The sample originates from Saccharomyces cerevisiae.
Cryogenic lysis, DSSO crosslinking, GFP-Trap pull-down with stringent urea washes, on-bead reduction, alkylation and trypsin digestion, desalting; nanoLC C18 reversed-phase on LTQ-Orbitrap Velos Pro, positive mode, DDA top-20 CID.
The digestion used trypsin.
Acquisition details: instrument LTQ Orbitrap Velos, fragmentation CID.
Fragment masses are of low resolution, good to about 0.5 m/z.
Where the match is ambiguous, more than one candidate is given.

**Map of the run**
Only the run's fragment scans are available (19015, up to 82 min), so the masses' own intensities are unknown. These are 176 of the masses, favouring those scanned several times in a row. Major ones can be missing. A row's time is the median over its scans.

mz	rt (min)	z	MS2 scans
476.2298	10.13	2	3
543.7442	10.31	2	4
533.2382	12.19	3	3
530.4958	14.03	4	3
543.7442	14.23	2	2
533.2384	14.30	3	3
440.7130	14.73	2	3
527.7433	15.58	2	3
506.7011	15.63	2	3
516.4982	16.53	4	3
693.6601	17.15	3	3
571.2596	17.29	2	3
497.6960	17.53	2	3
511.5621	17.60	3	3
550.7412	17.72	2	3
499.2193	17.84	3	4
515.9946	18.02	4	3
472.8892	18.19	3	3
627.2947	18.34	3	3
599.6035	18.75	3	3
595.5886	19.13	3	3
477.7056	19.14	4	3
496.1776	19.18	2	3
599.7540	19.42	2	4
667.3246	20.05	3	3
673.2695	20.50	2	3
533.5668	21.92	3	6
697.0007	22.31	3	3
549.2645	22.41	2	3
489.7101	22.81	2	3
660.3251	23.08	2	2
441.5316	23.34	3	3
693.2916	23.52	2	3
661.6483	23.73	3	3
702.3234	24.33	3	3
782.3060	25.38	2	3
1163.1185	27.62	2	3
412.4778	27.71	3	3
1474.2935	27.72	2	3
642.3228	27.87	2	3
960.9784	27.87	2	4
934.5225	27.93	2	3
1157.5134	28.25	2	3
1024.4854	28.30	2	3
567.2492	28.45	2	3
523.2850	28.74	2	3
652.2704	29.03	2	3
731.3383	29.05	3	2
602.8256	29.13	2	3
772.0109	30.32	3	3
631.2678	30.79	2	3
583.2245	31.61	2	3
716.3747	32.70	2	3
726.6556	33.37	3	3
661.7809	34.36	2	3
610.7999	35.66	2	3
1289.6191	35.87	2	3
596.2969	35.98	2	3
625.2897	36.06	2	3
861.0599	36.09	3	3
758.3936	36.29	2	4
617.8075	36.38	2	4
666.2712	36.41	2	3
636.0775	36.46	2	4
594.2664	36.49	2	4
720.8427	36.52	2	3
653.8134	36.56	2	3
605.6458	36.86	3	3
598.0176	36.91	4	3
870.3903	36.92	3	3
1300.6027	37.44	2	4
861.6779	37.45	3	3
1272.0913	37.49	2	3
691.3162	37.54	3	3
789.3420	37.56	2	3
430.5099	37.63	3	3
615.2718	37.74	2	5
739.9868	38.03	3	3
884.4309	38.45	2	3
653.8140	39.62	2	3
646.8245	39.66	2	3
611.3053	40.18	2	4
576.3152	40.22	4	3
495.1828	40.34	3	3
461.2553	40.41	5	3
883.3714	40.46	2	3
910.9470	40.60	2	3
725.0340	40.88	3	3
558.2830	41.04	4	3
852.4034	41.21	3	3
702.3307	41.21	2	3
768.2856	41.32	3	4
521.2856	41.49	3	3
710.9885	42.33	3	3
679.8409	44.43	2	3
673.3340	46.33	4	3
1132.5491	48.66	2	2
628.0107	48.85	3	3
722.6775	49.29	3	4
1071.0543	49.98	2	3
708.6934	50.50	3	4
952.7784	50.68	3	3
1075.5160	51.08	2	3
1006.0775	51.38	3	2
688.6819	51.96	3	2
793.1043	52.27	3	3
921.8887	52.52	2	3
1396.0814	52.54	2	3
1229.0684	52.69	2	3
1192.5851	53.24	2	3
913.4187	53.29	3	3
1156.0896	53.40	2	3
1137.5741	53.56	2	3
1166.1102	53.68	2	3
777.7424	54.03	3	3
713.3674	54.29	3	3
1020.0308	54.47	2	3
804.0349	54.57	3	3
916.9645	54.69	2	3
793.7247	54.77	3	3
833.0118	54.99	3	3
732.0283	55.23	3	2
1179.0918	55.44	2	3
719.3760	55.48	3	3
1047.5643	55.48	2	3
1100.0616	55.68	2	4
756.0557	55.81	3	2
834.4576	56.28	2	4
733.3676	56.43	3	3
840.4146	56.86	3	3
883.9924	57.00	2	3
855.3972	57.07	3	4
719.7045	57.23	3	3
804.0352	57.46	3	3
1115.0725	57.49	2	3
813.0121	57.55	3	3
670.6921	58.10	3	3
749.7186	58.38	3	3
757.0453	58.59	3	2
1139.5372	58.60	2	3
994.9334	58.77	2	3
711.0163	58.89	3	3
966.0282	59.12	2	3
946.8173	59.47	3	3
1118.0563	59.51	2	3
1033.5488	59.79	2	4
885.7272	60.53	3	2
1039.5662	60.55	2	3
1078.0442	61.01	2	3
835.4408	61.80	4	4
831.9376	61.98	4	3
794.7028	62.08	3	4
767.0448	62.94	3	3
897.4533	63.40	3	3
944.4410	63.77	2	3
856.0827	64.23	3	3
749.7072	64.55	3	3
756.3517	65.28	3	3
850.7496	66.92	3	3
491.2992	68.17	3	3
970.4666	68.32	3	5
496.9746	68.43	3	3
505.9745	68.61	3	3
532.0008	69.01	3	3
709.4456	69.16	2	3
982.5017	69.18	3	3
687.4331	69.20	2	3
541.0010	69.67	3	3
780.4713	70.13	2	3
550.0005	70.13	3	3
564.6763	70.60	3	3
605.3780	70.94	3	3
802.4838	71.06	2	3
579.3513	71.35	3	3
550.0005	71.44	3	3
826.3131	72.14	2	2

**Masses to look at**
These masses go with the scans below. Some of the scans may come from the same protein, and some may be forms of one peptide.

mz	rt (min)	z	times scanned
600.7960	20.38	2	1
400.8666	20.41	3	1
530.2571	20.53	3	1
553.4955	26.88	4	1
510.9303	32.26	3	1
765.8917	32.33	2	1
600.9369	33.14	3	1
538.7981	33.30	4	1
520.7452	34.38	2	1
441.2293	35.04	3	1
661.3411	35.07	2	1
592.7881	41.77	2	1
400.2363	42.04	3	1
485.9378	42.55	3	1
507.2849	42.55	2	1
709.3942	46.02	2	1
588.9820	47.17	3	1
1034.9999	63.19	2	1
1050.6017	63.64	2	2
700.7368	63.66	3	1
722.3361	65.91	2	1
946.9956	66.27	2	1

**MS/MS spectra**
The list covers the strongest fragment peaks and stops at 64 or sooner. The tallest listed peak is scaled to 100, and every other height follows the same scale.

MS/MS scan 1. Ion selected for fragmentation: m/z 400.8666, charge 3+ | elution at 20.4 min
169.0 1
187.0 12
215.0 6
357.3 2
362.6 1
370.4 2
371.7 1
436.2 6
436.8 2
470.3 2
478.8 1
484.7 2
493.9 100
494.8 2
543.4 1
Annotated peaks:
- 187.0: a2+
- 215.0: b2+
- 357.3: y6++
- 436.2: y8++
- 484.7: y9-H2O++
- 493.9: y9++
Candidate sequences:
1. DVDSAPRPSEK - fairly high
Source protein: Trafficking protein particle complex III-specific subunit 85 (TRS85, P46944)

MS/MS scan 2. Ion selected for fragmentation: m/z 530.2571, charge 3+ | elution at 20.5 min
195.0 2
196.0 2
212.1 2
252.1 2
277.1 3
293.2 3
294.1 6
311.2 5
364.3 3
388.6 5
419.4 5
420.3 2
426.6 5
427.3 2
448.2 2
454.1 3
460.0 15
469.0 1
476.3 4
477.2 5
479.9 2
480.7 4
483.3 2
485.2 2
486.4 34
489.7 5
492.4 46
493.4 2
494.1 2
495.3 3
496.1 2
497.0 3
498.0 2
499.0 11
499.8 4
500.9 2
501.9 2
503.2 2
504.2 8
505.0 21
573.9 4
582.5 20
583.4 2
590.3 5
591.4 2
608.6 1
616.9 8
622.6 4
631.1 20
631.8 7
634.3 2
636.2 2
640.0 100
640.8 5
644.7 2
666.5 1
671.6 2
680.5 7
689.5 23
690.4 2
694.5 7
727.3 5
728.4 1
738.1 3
Annotated peaks:
- 212.1: b2+
- 293.2: b3-H2O+
- 311.2: b3+
- 460.0: y12+++
- 476.3: y4+
- 486.4: y13-H2O+++
- 492.4: y13+++
- 582.5: y10++
- 590.3: y5+
- 591.4: y5+ M+1
- 631.1: y11-H2O++ or y11-NH3++
- 640.0: y11++
- 689.5: y12++
- 727.3: y6+
- 728.4: y6+ M+1
- 738.1: y13++
Candidate sequences:
1. NPVN(deam)GNHQHNSLTR - fairly high
Source protein: Trafficking protein particle complex III-specific subunit 85 (TRS85, P46944)

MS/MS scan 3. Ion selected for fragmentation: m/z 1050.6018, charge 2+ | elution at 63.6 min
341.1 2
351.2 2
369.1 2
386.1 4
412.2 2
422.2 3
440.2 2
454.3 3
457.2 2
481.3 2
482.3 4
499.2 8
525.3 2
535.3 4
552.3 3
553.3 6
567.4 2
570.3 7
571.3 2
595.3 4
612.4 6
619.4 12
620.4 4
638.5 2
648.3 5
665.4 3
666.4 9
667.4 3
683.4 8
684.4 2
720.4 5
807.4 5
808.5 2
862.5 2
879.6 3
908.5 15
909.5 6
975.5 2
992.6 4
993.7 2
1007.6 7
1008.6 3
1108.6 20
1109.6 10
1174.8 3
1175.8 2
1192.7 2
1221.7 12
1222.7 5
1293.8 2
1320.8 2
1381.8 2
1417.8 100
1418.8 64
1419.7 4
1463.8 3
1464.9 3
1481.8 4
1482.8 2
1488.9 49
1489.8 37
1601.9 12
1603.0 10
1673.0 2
Annotated peaks:
- 481.3: b5-H2O+
- 482.3: b5-NH3+
- 499.2: b5+
- 595.3: b6-NH3+
- 612.4: b6+
- 619.4: y5+
- 620.4: y5+ M+1
- 665.4: b7-H2O+
- 666.4: b7-NH3+
- 667.4: b7-NH3+ M+1
- 683.4: b7+
- 684.4: b7+ M+1
- 720.4: y6+
- 807.4: y7+
- 808.5: y7+ M+1
- 862.5: b9-NH3+
- 879.6: b9+
- 908.5: y8+
- 909.5: y8+ M+1
- 992.6: b10+
- 993.7: b10+ M+1
- 1007.6: y9+
- 1008.6: y9+ M+1
- 1108.6: y10+
- 1109.6: y10+ M+1
- 1174.8: b12-H2O+
- 1192.7: b12+
- 1221.7: y11+
- 1222.7: y11+ M+1
- 1293.8: b13+
- 1417.8: y13+
- 1418.8: y13+ M+1
- 1463.8: b15-H2O+
- 1464.9: b15-NH3+
- 1481.8: b15+
- 1482.8: b15+ M+1
- 1488.9: y14+
- 1489.8: y14+ M+1
- 1601.9: y15+
- 1603.0: y15+ M+1
Candidate sequences:
1. IISNAIAPVITVTSTPLFDK - high
Source protein: Trafficking protein particle complex III-specific subunit 85 (TRS85, P46944)

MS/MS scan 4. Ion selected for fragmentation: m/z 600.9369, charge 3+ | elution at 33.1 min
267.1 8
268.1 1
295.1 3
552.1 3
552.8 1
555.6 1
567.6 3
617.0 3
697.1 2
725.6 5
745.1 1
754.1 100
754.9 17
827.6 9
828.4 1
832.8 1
Annotated peaks:
- 267.1: a2+
- 295.1: b2+
- 567.6: y10++
- 617.0: y11++
- 697.1: y12++
- 725.6: y13++
- 754.1: y14++
- 827.6: y15++
Candidate sequences:
1. FFGGC(cam)VSDRDQANEAK - high
Source protein: Trafficking protein particle complex III-specific subunit 85 (TRS85, P46944)

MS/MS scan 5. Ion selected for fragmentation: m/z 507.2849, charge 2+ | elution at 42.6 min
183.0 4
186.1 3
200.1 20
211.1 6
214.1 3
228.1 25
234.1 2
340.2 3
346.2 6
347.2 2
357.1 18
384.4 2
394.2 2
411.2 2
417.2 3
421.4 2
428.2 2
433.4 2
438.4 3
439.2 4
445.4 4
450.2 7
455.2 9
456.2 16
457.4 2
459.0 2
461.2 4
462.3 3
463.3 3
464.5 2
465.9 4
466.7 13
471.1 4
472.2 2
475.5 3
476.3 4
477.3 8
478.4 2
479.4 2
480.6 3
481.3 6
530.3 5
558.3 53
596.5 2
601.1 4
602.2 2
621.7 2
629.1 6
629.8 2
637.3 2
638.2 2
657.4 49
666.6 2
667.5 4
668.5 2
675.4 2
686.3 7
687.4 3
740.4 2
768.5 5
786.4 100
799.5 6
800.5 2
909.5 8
Annotated peaks:
- 200.1: a2+
- 211.1: b2-NH3+
- 228.1: b2+
- 234.1: y2+
- 340.2: b3-NH3+
- 347.2: y3+
- 357.1: b3+
- 439.2: b4-NH3+
- 456.2: b4+
- 457.4: b4+ M+1
- 461.2: y4+
- 558.3: y5+
- 657.4: y6+
- 768.5: y7-H2O+
- 786.4: y7+
Candidate sequences:
1. NLEVPNLSK - high
Source protein: Trafficking protein particle complex III-specific subunit 85 (TRS85, P46944)

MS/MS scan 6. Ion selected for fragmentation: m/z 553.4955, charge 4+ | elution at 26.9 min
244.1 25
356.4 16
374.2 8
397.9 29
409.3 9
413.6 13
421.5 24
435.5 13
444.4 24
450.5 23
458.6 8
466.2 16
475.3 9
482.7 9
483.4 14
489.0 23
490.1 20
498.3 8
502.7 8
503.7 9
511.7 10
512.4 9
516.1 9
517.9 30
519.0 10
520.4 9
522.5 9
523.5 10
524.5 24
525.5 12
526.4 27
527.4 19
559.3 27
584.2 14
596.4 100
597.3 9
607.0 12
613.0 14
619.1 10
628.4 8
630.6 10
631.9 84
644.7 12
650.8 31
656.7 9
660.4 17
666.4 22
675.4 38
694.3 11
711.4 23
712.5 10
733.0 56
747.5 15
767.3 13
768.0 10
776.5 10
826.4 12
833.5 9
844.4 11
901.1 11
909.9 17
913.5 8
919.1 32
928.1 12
Annotated peaks:
- 244.1: y2+
- 409.3: b7++
- 517.9: b14+++
- 559.3: y5+
- 596.4: b10++
- 631.9: b11++
- 660.4: y6+
- 675.4: b12++
- 733.0: b13++
- 747.5: y7+
- 776.5: b14++
- 844.4: y8-H2O+
- 919.1: b17-H2O++
- 928.1: b17++
Candidate sequences:
1. VGQHEHEVC(cam)DASDSTDSIPK - high
Source protein: Trafficking protein particle complex III-specific subunit 85 (TRS85, P46944)

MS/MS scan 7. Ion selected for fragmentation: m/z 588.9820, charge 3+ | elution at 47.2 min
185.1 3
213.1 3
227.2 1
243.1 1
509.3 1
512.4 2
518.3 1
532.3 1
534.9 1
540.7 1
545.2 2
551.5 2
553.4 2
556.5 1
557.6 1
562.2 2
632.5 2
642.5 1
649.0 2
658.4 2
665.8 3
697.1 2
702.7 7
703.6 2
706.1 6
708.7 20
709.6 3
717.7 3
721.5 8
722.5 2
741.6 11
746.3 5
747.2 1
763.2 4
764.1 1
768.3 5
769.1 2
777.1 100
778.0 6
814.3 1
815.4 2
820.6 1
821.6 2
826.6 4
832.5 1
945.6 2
Annotated peaks:
- 185.1: a2+
- 213.1: b2+
- 706.1: y12++
- 721.5: y6+
- 722.5: y6+ M+1
- 741.6: y13++
- 777.1: y14++
- 826.6: y15++
- 945.6: b9+
Candidate sequences:
1. LVAANTDEMVPHNLLK - high
Source protein: Trafficking protein particle complex III-specific subunit 85 (TRS85, P46944)

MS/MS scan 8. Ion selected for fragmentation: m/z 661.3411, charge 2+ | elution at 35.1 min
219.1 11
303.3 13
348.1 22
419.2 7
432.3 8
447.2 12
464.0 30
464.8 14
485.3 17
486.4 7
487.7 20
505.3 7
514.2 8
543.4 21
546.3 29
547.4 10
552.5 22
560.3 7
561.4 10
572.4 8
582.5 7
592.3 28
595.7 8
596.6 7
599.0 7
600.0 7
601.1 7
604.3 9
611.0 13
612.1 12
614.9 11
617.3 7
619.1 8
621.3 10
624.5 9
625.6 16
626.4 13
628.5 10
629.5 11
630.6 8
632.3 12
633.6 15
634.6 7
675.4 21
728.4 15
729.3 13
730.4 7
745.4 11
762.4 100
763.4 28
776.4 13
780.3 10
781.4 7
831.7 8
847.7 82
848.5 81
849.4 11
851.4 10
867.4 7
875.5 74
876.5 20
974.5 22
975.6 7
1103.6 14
Annotated peaks:
- 219.1: b2+
- 303.3: y2+
- 348.1: b3+
- 419.2: a4+
- 432.3: y3+
- 447.2: b4+
- 552.5: y9++
- 560.3: b5+
- 561.4: y4+
- 675.4: y5+
- 745.4: y6-NH3+
- 762.4: y6+
- 763.4: y6+ M+1
- 875.5: y7+
- 876.5: y7+ M+1
- 974.5: y8+
- 975.6: y8+ M+1
- 1103.6: y9+
Candidate sequences:
1. AFEVLSNEEKR - high
Source protein: Protein HLJ1 (HLJ1, P48353)

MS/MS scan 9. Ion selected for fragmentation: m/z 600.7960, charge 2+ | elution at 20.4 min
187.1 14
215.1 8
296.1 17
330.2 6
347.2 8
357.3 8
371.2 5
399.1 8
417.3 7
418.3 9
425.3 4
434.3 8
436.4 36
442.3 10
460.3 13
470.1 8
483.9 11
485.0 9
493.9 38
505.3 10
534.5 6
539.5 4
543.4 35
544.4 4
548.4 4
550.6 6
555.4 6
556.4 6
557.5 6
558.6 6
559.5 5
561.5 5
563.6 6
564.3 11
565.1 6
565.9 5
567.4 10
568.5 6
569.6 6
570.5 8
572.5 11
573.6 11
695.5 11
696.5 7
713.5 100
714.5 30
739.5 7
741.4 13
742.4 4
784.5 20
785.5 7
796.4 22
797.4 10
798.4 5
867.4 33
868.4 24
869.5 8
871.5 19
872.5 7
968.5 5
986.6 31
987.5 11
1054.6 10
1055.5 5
The same neutral mass as scan 1, at another charge and at about the same time. The peaks in common include that scan's b2+, y6++, y8++ and y9++.
Annotated peaks:
- 187.1: a2+
- 215.1: b2+
- 330.2: b3+
- 357.3: y6++
- 399.1: b4-H2O+
- 417.3: b4+
- 436.4: y8++
- 442.3: y4-H2O+
- 460.3: y4+
- 493.9: y9++
- 543.4: y10++
- 567.4: b6-H2O+
- 695.5: y6-H2O+
- 713.5: y6+
- 714.5: y6+ M+1
- 741.4: b7+
- 742.4: b7+ M+1
- 784.5: y7+
- 785.5: y7+ M+1
- 871.5: y8+
- 872.5: y8+ M+1
- 968.5: y9-H2O+
- 986.6: y9+
- 987.5: y9+ M+1
- 1054.6: b10+
- 1055.5: b10+ M+1
Candidate sequences:
1. DVDSAPRPSEK - high
Source protein: Trafficking protein particle complex III-specific subunit 85 (TRS85, P46944)

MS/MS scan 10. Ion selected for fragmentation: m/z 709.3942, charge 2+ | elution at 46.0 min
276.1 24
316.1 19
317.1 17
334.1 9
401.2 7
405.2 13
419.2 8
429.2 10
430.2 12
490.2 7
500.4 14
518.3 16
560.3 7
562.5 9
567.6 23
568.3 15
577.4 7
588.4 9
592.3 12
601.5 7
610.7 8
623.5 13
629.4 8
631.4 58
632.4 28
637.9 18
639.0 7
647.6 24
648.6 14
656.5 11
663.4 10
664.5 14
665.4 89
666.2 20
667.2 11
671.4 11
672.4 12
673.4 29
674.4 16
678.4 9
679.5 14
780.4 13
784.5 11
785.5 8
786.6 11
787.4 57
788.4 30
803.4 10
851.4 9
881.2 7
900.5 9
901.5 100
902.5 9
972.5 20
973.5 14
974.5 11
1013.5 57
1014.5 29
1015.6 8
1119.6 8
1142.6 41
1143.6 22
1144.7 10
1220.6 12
Annotated peaks:
- 276.1: y2+
- 405.2: y3+ or b3+
- 518.3: y4+
- 631.4: y5+
- 632.4: y5+ M+1
- 672.4: b6+
- 787.4: b7+
- 788.4: b7+ M+1
- 803.4: y7+
- 900.5: b8+
- 1013.5: y9+
- 1014.5: y9+ M+1
- 1142.6: b10+
- 1143.6: b10+ M+1
Candidate sequences:
1. FTRPLGDLIETR - high
Source protein: Trafficking protein particle complex III-specific subunit 85 (TRS85, P46944)

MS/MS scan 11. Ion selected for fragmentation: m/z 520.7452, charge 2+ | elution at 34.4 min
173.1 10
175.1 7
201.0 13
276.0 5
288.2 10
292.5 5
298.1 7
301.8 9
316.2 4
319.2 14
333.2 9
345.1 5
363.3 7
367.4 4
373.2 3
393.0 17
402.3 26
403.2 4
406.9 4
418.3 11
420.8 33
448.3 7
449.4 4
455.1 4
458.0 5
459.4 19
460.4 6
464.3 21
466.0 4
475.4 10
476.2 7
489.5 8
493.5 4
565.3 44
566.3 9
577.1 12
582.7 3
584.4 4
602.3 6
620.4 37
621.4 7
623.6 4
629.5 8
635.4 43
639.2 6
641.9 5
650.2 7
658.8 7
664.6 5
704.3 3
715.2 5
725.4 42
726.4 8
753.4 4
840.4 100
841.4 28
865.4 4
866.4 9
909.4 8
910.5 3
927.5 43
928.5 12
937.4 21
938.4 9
Annotated peaks:
- 173.1: a2+
- 175.1: y1+
- 201.0: b2+
- 288.2: y2+ or a3+
- 298.1: b3-H2O+
- 316.2: b3+
- 363.3: y5++
- 402.3: y3+
- 403.2: y3+ M+1
- 420.8: y6++
- 464.3: y7++
- 476.2: b4+
- 565.3: y4+
- 566.3: y4+ M+1
- 639.2: b5+
- 725.4: y5+
- 726.4: y5+ M+1
- 753.4: b6+
- 840.4: y6+
- 841.4: y6+ M+1
- 866.4: b7+
- 909.4: y7-H2O+
- 927.5: y7+
- 928.5: y7+ M+1
Candidate sequences:
1. LSDC(cam)YNLR - high
Source protein: Trafficking protein particle complex III-specific subunit 85 (TRS85, P46944)

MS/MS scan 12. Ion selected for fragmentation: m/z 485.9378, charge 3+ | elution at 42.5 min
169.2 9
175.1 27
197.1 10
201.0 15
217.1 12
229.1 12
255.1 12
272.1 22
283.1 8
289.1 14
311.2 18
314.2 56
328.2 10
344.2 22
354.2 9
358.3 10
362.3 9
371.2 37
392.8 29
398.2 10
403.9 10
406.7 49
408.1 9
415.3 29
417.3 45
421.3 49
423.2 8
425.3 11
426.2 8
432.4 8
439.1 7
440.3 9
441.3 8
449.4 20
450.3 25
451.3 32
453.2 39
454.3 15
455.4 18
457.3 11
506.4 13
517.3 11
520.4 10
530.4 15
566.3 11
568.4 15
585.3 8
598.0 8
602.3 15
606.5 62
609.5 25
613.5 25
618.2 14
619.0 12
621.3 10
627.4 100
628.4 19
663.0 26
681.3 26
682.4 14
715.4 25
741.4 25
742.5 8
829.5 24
Annotated peaks:
- 175.1: y1+
- 314.2: y5++
- 358.3: b6++
- 371.2: y6++
- 415.3: b7++
- 417.3: y3+
- 520.4: b9++
- 530.4: y4+
- 585.3: b5-NH3+
- 602.3: b5+
- 606.5: y10++
- 627.4: y5+
- 628.4: y5+ M+1
- 663.0: y11++
- 715.4: b6+
- 741.4: y6+
- 742.5: y6+ M+1
- 829.5: b7+
Candidate sequences:
1. MIKNDINPLIER - high
Source protein: Trafficking protein particle complex III-specific subunit 85 (TRS85, P46944)

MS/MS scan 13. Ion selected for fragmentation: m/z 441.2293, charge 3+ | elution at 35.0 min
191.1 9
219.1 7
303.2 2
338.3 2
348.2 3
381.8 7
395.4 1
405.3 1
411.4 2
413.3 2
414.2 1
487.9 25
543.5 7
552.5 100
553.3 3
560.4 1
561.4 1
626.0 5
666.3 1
Same neutral mass as scan 8, in a different charge state and at about the same time. Recurring here: that scan's b2+, b3+ and y9++.
Annotated peaks:
- 191.1: a2+
- 219.1: b2+
- 348.2: b3+
- 487.9: y8++
- 552.5: y9++
- 626.0: y10++
Candidate sequences:
1. AFEVLSNEEKR - high
Source protein: Protein HLJ1 (HLJ1, P48353)

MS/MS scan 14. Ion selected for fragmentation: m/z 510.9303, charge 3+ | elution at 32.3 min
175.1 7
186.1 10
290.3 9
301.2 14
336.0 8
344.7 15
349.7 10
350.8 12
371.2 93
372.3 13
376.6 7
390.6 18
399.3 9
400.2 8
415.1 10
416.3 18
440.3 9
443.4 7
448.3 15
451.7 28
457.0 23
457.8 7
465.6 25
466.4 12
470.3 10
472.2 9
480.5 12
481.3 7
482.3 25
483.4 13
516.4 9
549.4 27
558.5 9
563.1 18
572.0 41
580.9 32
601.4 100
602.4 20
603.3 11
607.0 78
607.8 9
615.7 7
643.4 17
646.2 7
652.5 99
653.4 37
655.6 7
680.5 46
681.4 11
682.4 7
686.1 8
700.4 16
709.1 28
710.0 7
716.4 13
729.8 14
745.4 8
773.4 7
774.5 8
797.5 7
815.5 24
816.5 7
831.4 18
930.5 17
Annotated peaks:
- 175.1: y1+
- 186.1: b2+
- 301.2: y5++
- 349.7: b7-H2O++
- 371.2: y3+
- 372.3: y3+ M+1
- 416.3: b8++
- 465.6: b9++
- 482.3: y4-H2O+
- 516.4: b10++
- 572.0: b11-H2O++
- 580.9: b11++
- 601.4: y5+
- 602.4: y5+ M+1
- 700.4: y6+
- 716.4: b7+
- 797.5: y7-H2O+
- 815.5: y7+
- 816.5: y7+ M+1
- 831.4: b8+
- 930.5: b9+
Candidate sequences:
1. GKESNSLDVTEPVR - high
Source protein: Trafficking protein particle complex III-specific subunit 85 (TRS85, P46944)

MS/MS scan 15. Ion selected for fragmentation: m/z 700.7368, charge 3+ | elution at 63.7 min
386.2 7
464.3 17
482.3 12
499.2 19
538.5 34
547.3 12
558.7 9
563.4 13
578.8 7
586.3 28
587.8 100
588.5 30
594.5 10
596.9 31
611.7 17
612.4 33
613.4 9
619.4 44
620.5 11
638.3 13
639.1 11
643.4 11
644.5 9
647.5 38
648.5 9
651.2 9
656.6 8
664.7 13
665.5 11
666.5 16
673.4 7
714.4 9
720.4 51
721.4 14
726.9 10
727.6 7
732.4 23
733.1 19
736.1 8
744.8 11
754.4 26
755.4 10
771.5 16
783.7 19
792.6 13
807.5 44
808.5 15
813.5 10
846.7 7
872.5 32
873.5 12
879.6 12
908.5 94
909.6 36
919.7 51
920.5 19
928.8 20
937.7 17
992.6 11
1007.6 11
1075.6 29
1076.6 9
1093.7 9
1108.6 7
The same neutral mass as scan 3, at another charge and at about the same time. Shared peaks include scan 3's b9+, b10+, y5+, y6+, y7+, y8+, y9+ and y10+.
Annotated peaks:
- 482.3: b5-NH3+
- 538.5: b11-H2O++
- 547.3: b11++
- 596.9: b12++
- 611.7: y11++
- 612.4: b6+
- 613.4: b6+ M+1
- 619.4: y5+
- 620.5: y5+ M+1
- 647.5: b13++
- 666.5: b7-NH3+
- 720.4: y6+
- 721.4: y6+ M+1
- 732.4: b15-H2O++
- 736.1: y14-H2O++
- 807.5: y7+
- 808.5: y7+ M+1
- 846.7: b17++
- 879.6: b9+
- 908.5: y8+
- 909.6: y8+ M+1
- 937.7: y18++
- 992.6: b10+
- 1007.6: y9+
- 1093.7: b11+
- 1108.6: y10+
Candidate sequences:
1. IISNAIAPVITVTSTPLFDK - high
Source protein: Trafficking protein particle complex III-specific subunit 85 (TRS85, P46944)

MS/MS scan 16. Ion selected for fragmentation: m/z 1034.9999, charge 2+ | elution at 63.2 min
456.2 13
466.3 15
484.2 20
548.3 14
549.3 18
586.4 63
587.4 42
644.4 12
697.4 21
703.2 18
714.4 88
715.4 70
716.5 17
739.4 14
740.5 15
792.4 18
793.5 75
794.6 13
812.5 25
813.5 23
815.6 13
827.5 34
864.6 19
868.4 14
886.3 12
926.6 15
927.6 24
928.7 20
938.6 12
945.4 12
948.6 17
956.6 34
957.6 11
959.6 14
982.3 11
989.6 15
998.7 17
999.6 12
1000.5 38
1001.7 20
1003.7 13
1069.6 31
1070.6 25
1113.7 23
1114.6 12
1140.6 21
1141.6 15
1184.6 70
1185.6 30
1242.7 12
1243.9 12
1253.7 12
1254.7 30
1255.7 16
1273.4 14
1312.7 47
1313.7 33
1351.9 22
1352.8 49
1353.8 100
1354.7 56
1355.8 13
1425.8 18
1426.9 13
Annotated peaks:
- 456.2: a4+
- 466.3: b4-H2O+
- 484.2: b4+
- 644.4: b5+
- 739.4: b6-H2O+
- 740.5: y6+
- 793.5: y13++
- 827.5: y7+
- 868.4: b7-NH3+
- 956.6: y8+
- 957.6: y8+ M+1
- 1000.5: b8+
- 1001.7: b8+ M+1
- 1069.6: y9+
- 1070.6: y9+ M+1
- 1184.6: y10+
- 1185.6: y10+ M+1
- 1242.7: b10+
- 1243.9: b10+ M+1
- 1312.7: y11+
- 1313.7: y11+ M+1
- 1425.8: y12+
- 1426.9: y12+ M+1
Candidate sequences:
1. (pyro)-QVSWC(cam)LKDIESTYSEIK - high
Source protein: Trafficking protein particle complex III-specific subunit 85 (TRS85, P46944)

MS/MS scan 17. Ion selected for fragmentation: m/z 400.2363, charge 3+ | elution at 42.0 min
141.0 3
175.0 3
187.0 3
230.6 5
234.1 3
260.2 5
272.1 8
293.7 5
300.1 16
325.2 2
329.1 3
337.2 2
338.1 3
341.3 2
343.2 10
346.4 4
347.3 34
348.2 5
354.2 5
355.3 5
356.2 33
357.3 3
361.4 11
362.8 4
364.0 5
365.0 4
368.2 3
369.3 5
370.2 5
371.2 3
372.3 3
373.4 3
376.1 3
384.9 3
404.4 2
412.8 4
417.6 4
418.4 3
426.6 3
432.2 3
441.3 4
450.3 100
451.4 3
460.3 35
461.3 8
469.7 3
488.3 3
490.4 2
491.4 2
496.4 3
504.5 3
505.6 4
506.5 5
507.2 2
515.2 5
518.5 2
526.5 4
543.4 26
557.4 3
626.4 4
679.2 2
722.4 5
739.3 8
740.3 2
Annotated peaks:
- 234.1: y2+
- 347.3: y3+
- 361.4: b7-H2O++
- 460.3: y4+
- 461.3: y4+ M+1
- 626.4: b6+
- 739.3: b7+
- 740.3: b7+ M+1
Candidate sequences:
1. FLHGNGLILSK - high
Source protein: Trafficking protein particle complex III-specific subunit 85 (TRS85, P46944)

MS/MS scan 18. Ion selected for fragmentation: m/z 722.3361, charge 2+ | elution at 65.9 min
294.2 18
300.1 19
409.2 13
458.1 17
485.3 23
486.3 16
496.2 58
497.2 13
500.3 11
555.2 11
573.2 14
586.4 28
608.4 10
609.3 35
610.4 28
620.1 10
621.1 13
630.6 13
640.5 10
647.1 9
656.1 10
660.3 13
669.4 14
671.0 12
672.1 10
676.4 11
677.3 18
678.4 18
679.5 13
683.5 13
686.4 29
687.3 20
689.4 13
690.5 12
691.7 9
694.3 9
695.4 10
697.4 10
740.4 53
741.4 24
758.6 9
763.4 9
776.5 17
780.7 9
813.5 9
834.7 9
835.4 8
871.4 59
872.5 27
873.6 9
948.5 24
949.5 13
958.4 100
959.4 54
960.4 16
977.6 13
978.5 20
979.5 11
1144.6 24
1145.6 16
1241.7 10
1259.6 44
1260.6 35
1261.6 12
Annotated peaks:
- 294.2: y2+
- 300.1: b3+
- 409.2: y3+
- 486.3: b4+
- 496.2: y4+
- 497.2: y4+ M+1
- 555.2: b5-H2O+
- 573.2: b5+
- 609.3: y5+
- 676.4: a6+
- 686.4: b6-H2O+
- 740.4: y6+
- 741.4: y6+ M+1
- 835.4: b7+
- 871.4: y7+
- 872.5: y7+ M+1
- 948.5: b8+
- 949.5: b8+ M+1
- 958.4: y8+
- 959.4: y8+ M+1
- 1144.6: y9+
- 1145.6: y9+ M+1
- 1259.6: y10+
- 1260.6: y10+ M+1
Candidate sequences:
1. LADWSMMLSDFK - high
Source protein: Trafficking protein particle complex III-specific subunit 85 (TRS85, P46944)

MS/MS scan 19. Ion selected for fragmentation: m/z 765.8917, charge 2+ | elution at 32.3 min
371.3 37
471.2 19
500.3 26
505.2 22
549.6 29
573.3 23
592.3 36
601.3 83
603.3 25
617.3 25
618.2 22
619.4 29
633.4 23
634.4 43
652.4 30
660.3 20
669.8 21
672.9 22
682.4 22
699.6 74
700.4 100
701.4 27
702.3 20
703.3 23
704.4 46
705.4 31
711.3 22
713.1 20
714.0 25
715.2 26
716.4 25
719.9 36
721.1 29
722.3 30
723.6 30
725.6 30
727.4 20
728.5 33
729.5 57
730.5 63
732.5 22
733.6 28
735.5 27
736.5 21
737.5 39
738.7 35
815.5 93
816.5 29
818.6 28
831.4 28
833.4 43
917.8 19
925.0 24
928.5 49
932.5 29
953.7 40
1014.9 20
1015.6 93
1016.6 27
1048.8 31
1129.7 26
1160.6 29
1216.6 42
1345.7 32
Same neutral mass as scan 14, at another charge and at about the same time. Shared peaks include scan 14's b8+, y3+, y5+, y6+ and y7+.
Annotated peaks:
- 371.3: y3+
- 500.3: y4+
- 601.3: y5+
- 603.3: b6+
- 682.4: y6-H2O+
- 700.4: y6+
- 701.4: y6+ M+1
- 737.5: y13++
- 815.5: y7+
- 816.5: y7+ M+1
- 831.4: b8+
- 928.5: y8+
- 1015.6: y9+
- 1016.6: y9+ M+1
- 1129.7: y10+
- 1160.6: b11+
- 1216.6: y11+
- 1345.7: y12+
Candidate sequences:
1. GKESNSLDVTEPVR - high
Source protein: Trafficking protein particle complex III-specific subunit 85 (TRS85, P46944)

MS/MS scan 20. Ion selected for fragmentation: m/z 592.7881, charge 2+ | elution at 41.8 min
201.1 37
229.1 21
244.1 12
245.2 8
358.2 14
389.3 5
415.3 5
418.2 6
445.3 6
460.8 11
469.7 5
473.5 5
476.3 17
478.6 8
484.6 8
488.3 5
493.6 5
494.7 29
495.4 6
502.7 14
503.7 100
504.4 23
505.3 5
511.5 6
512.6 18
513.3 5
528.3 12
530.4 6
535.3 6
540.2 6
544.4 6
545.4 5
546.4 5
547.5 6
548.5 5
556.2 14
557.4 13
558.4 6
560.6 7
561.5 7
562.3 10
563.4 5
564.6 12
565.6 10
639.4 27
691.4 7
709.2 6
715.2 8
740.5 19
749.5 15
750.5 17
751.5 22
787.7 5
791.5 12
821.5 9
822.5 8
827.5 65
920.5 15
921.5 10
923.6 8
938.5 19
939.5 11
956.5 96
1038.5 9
Against scan 16, the neutral mass is about 884.42 Da lighter. Recurring here: that scan's y6+, y7+ and y8+. Moved by the same mass: scan 16's b10+ to 358.2 (b3+ here).
Annotated peaks:
- 201.1: a2+
- 229.1: b2+
- 358.2: b3+
- 389.3: y3+
- 445.3: b4+
- 476.3: y4+
- 528.3: b5-H2O+
- 535.3: y9++
- 546.4: b5+
- 639.4: y5+
- 691.4: b6-H2O+
- 740.5: y6+
- 827.5: y7+
- 938.5: y8-H2O+
- 956.5: y8+
- 1038.5: b9+
Candidate sequences:
1. DIESTYSEIK - high
Source protein: Trafficking protein particle complex III-specific subunit 85 (TRS85, P46944)

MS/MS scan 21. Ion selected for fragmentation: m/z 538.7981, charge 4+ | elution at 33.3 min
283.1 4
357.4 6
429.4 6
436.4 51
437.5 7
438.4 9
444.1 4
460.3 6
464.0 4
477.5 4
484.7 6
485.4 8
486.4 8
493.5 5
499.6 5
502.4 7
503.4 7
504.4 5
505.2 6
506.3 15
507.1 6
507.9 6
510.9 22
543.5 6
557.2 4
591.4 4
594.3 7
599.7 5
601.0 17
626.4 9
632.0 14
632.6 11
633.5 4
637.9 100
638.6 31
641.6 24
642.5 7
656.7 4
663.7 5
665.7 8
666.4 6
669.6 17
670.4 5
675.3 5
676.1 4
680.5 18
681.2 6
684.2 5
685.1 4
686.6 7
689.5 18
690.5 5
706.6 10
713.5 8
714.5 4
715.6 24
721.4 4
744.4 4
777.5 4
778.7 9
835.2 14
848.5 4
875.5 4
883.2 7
Relative to scan 9, the neutral mass is about 951.59 Da heavier. The peaks in common include that scan's y4+, y6+ and y8++.
Annotated peaks:
- 436.4: y8++
- 460.3: y4+
- 601.0: y11++
- 626.4: b17+++
- 632.6: b11-H2O++
- 637.9: y17+++
- 641.6: b11++
- 669.6: b18+++
- 680.5: y18+++
- 713.5: y6+
- 714.5: y6+ M+1
- 778.7: y14++
- 835.2: y15++
Candidate sequences:
1. LKNQLNLKDVDSAPRPSEK - high
Source protein: Trafficking protein particle complex III-specific subunit 85 (TRS85, P46944)

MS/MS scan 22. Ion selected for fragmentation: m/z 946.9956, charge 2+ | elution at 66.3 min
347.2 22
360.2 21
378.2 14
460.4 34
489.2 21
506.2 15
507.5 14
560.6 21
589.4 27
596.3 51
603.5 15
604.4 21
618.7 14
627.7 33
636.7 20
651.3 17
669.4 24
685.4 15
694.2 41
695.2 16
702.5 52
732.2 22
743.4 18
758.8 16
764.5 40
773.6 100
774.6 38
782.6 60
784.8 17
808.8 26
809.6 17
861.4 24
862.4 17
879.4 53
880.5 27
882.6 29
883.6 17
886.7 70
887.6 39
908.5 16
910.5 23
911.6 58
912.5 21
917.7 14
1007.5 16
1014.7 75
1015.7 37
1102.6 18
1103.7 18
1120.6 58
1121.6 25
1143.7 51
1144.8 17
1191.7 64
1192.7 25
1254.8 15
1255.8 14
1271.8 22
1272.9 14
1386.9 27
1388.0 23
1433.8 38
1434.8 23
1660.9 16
Annotated peaks:
- 347.2: y3+
- 360.2: b3-H2O+
- 378.2: b3+
- 460.4: y4+
- 489.2: b4-H2O+
- 589.4: y5+
- 596.3: b10++
- 604.4: b5-H2O+
- 636.7: y11++
- 694.2: y12++
- 702.5: y6+
- 758.8: y13++
- 773.6: y7+
- 774.6: y7+ M+1
- 861.4: b7-H2O+
- 879.4: b7+
- 880.5: b7+ M+1
- 882.6: y15++
- 886.7: y8+
- 887.6: y8+ M+1
- 1007.5: b8+
- 1014.7: y9+
- 1015.7: y9+ M+1
- 1102.6: b9-H2O+
- 1103.7: b9-NH3+
- 1120.6: b9+
- 1121.6: b9+ M+1
- 1143.7: y10+
- 1144.8: y10+ M+1
- 1191.7: b10+
- 1192.7: b10+ M+1
- 1254.8: y11-NH3+
- 1255.8: y11-NH3+ M+1
- 1271.8: y11+
- 1272.9: y11+ M+1
- 1386.9: y12+
- 1388.0: y12+ M+1
- 1433.8: b12+
- 1434.8: b12+ M+1
Candidate sequences:
1. (ac)-SFTEDQEKIALEILSK - high
Source protein: Protein HLJ1 (HLJ1, P48353)

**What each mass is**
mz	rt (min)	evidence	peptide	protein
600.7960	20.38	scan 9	DVDSAPRPSEK	TRS85
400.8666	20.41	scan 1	DVDSAPRPSEK	TRS85
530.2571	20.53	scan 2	NPVN(deam)GNHQHNSLTR	TRS85
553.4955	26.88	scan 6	VGQHEHEVC(cam)DASDSTDSIPK	TRS85
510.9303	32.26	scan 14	GKESNSLDVTEPVR	TRS85
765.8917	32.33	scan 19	GKESNSLDVTEPVR	TRS85
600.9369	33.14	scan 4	FFGGC(cam)VSDRDQANEAK	TRS85
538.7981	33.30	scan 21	LKNQLNLKDVDSAPRPSEK	TRS85
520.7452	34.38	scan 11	LSDC(cam)YNLR	TRS85
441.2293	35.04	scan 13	AFEVLSNEEKR	HLJ1
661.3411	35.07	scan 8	AFEVLSNEEKR	HLJ1
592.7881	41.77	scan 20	DIESTYSEIK	TRS85
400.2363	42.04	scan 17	FLHGNGLILSK	TRS85
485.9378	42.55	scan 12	MIKNDINPLIER	TRS85
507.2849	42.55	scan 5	NLEVPNLSK	TRS85
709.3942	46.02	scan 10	FTRPLGDLIETR	TRS85
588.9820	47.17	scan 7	LVAANTDEMVPHNLLK	TRS85
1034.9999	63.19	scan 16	(pyro)-QVSWC(cam)LKDIESTYSEIK	TRS85
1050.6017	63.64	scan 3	IISNAIAPVITVTSTPLFDK	TRS85
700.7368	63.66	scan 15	IISNAIAPVITVTSTPLFDK	TRS85
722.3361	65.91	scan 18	LADWSMMLSDFK	TRS85
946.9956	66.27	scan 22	(ac)-SFTEDQEKIALEILSK	HLJ1

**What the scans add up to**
- Scans 1, 2, 3, 4, 5, 6, 7, 9, 10, 11, 12, 14, 15, 16, 17, 18, 19, 20 and 21: 16 peptides of Trafficking protein particle complex III-specific subunit 85 (TRS85, P46944). These scans cover residues 30-49, 66-101, 104-112, 135-146, 168-183, 387-400, 420-431, 474-485, 501-514, 566-573 and 641-687 of its 698 residues.
- Scans 8, 13 and 22: 2 peptides of Protein HLJ1 (HLJ1, P48353). These scans cover residues 2-17 and 68-78 of its 224 residues.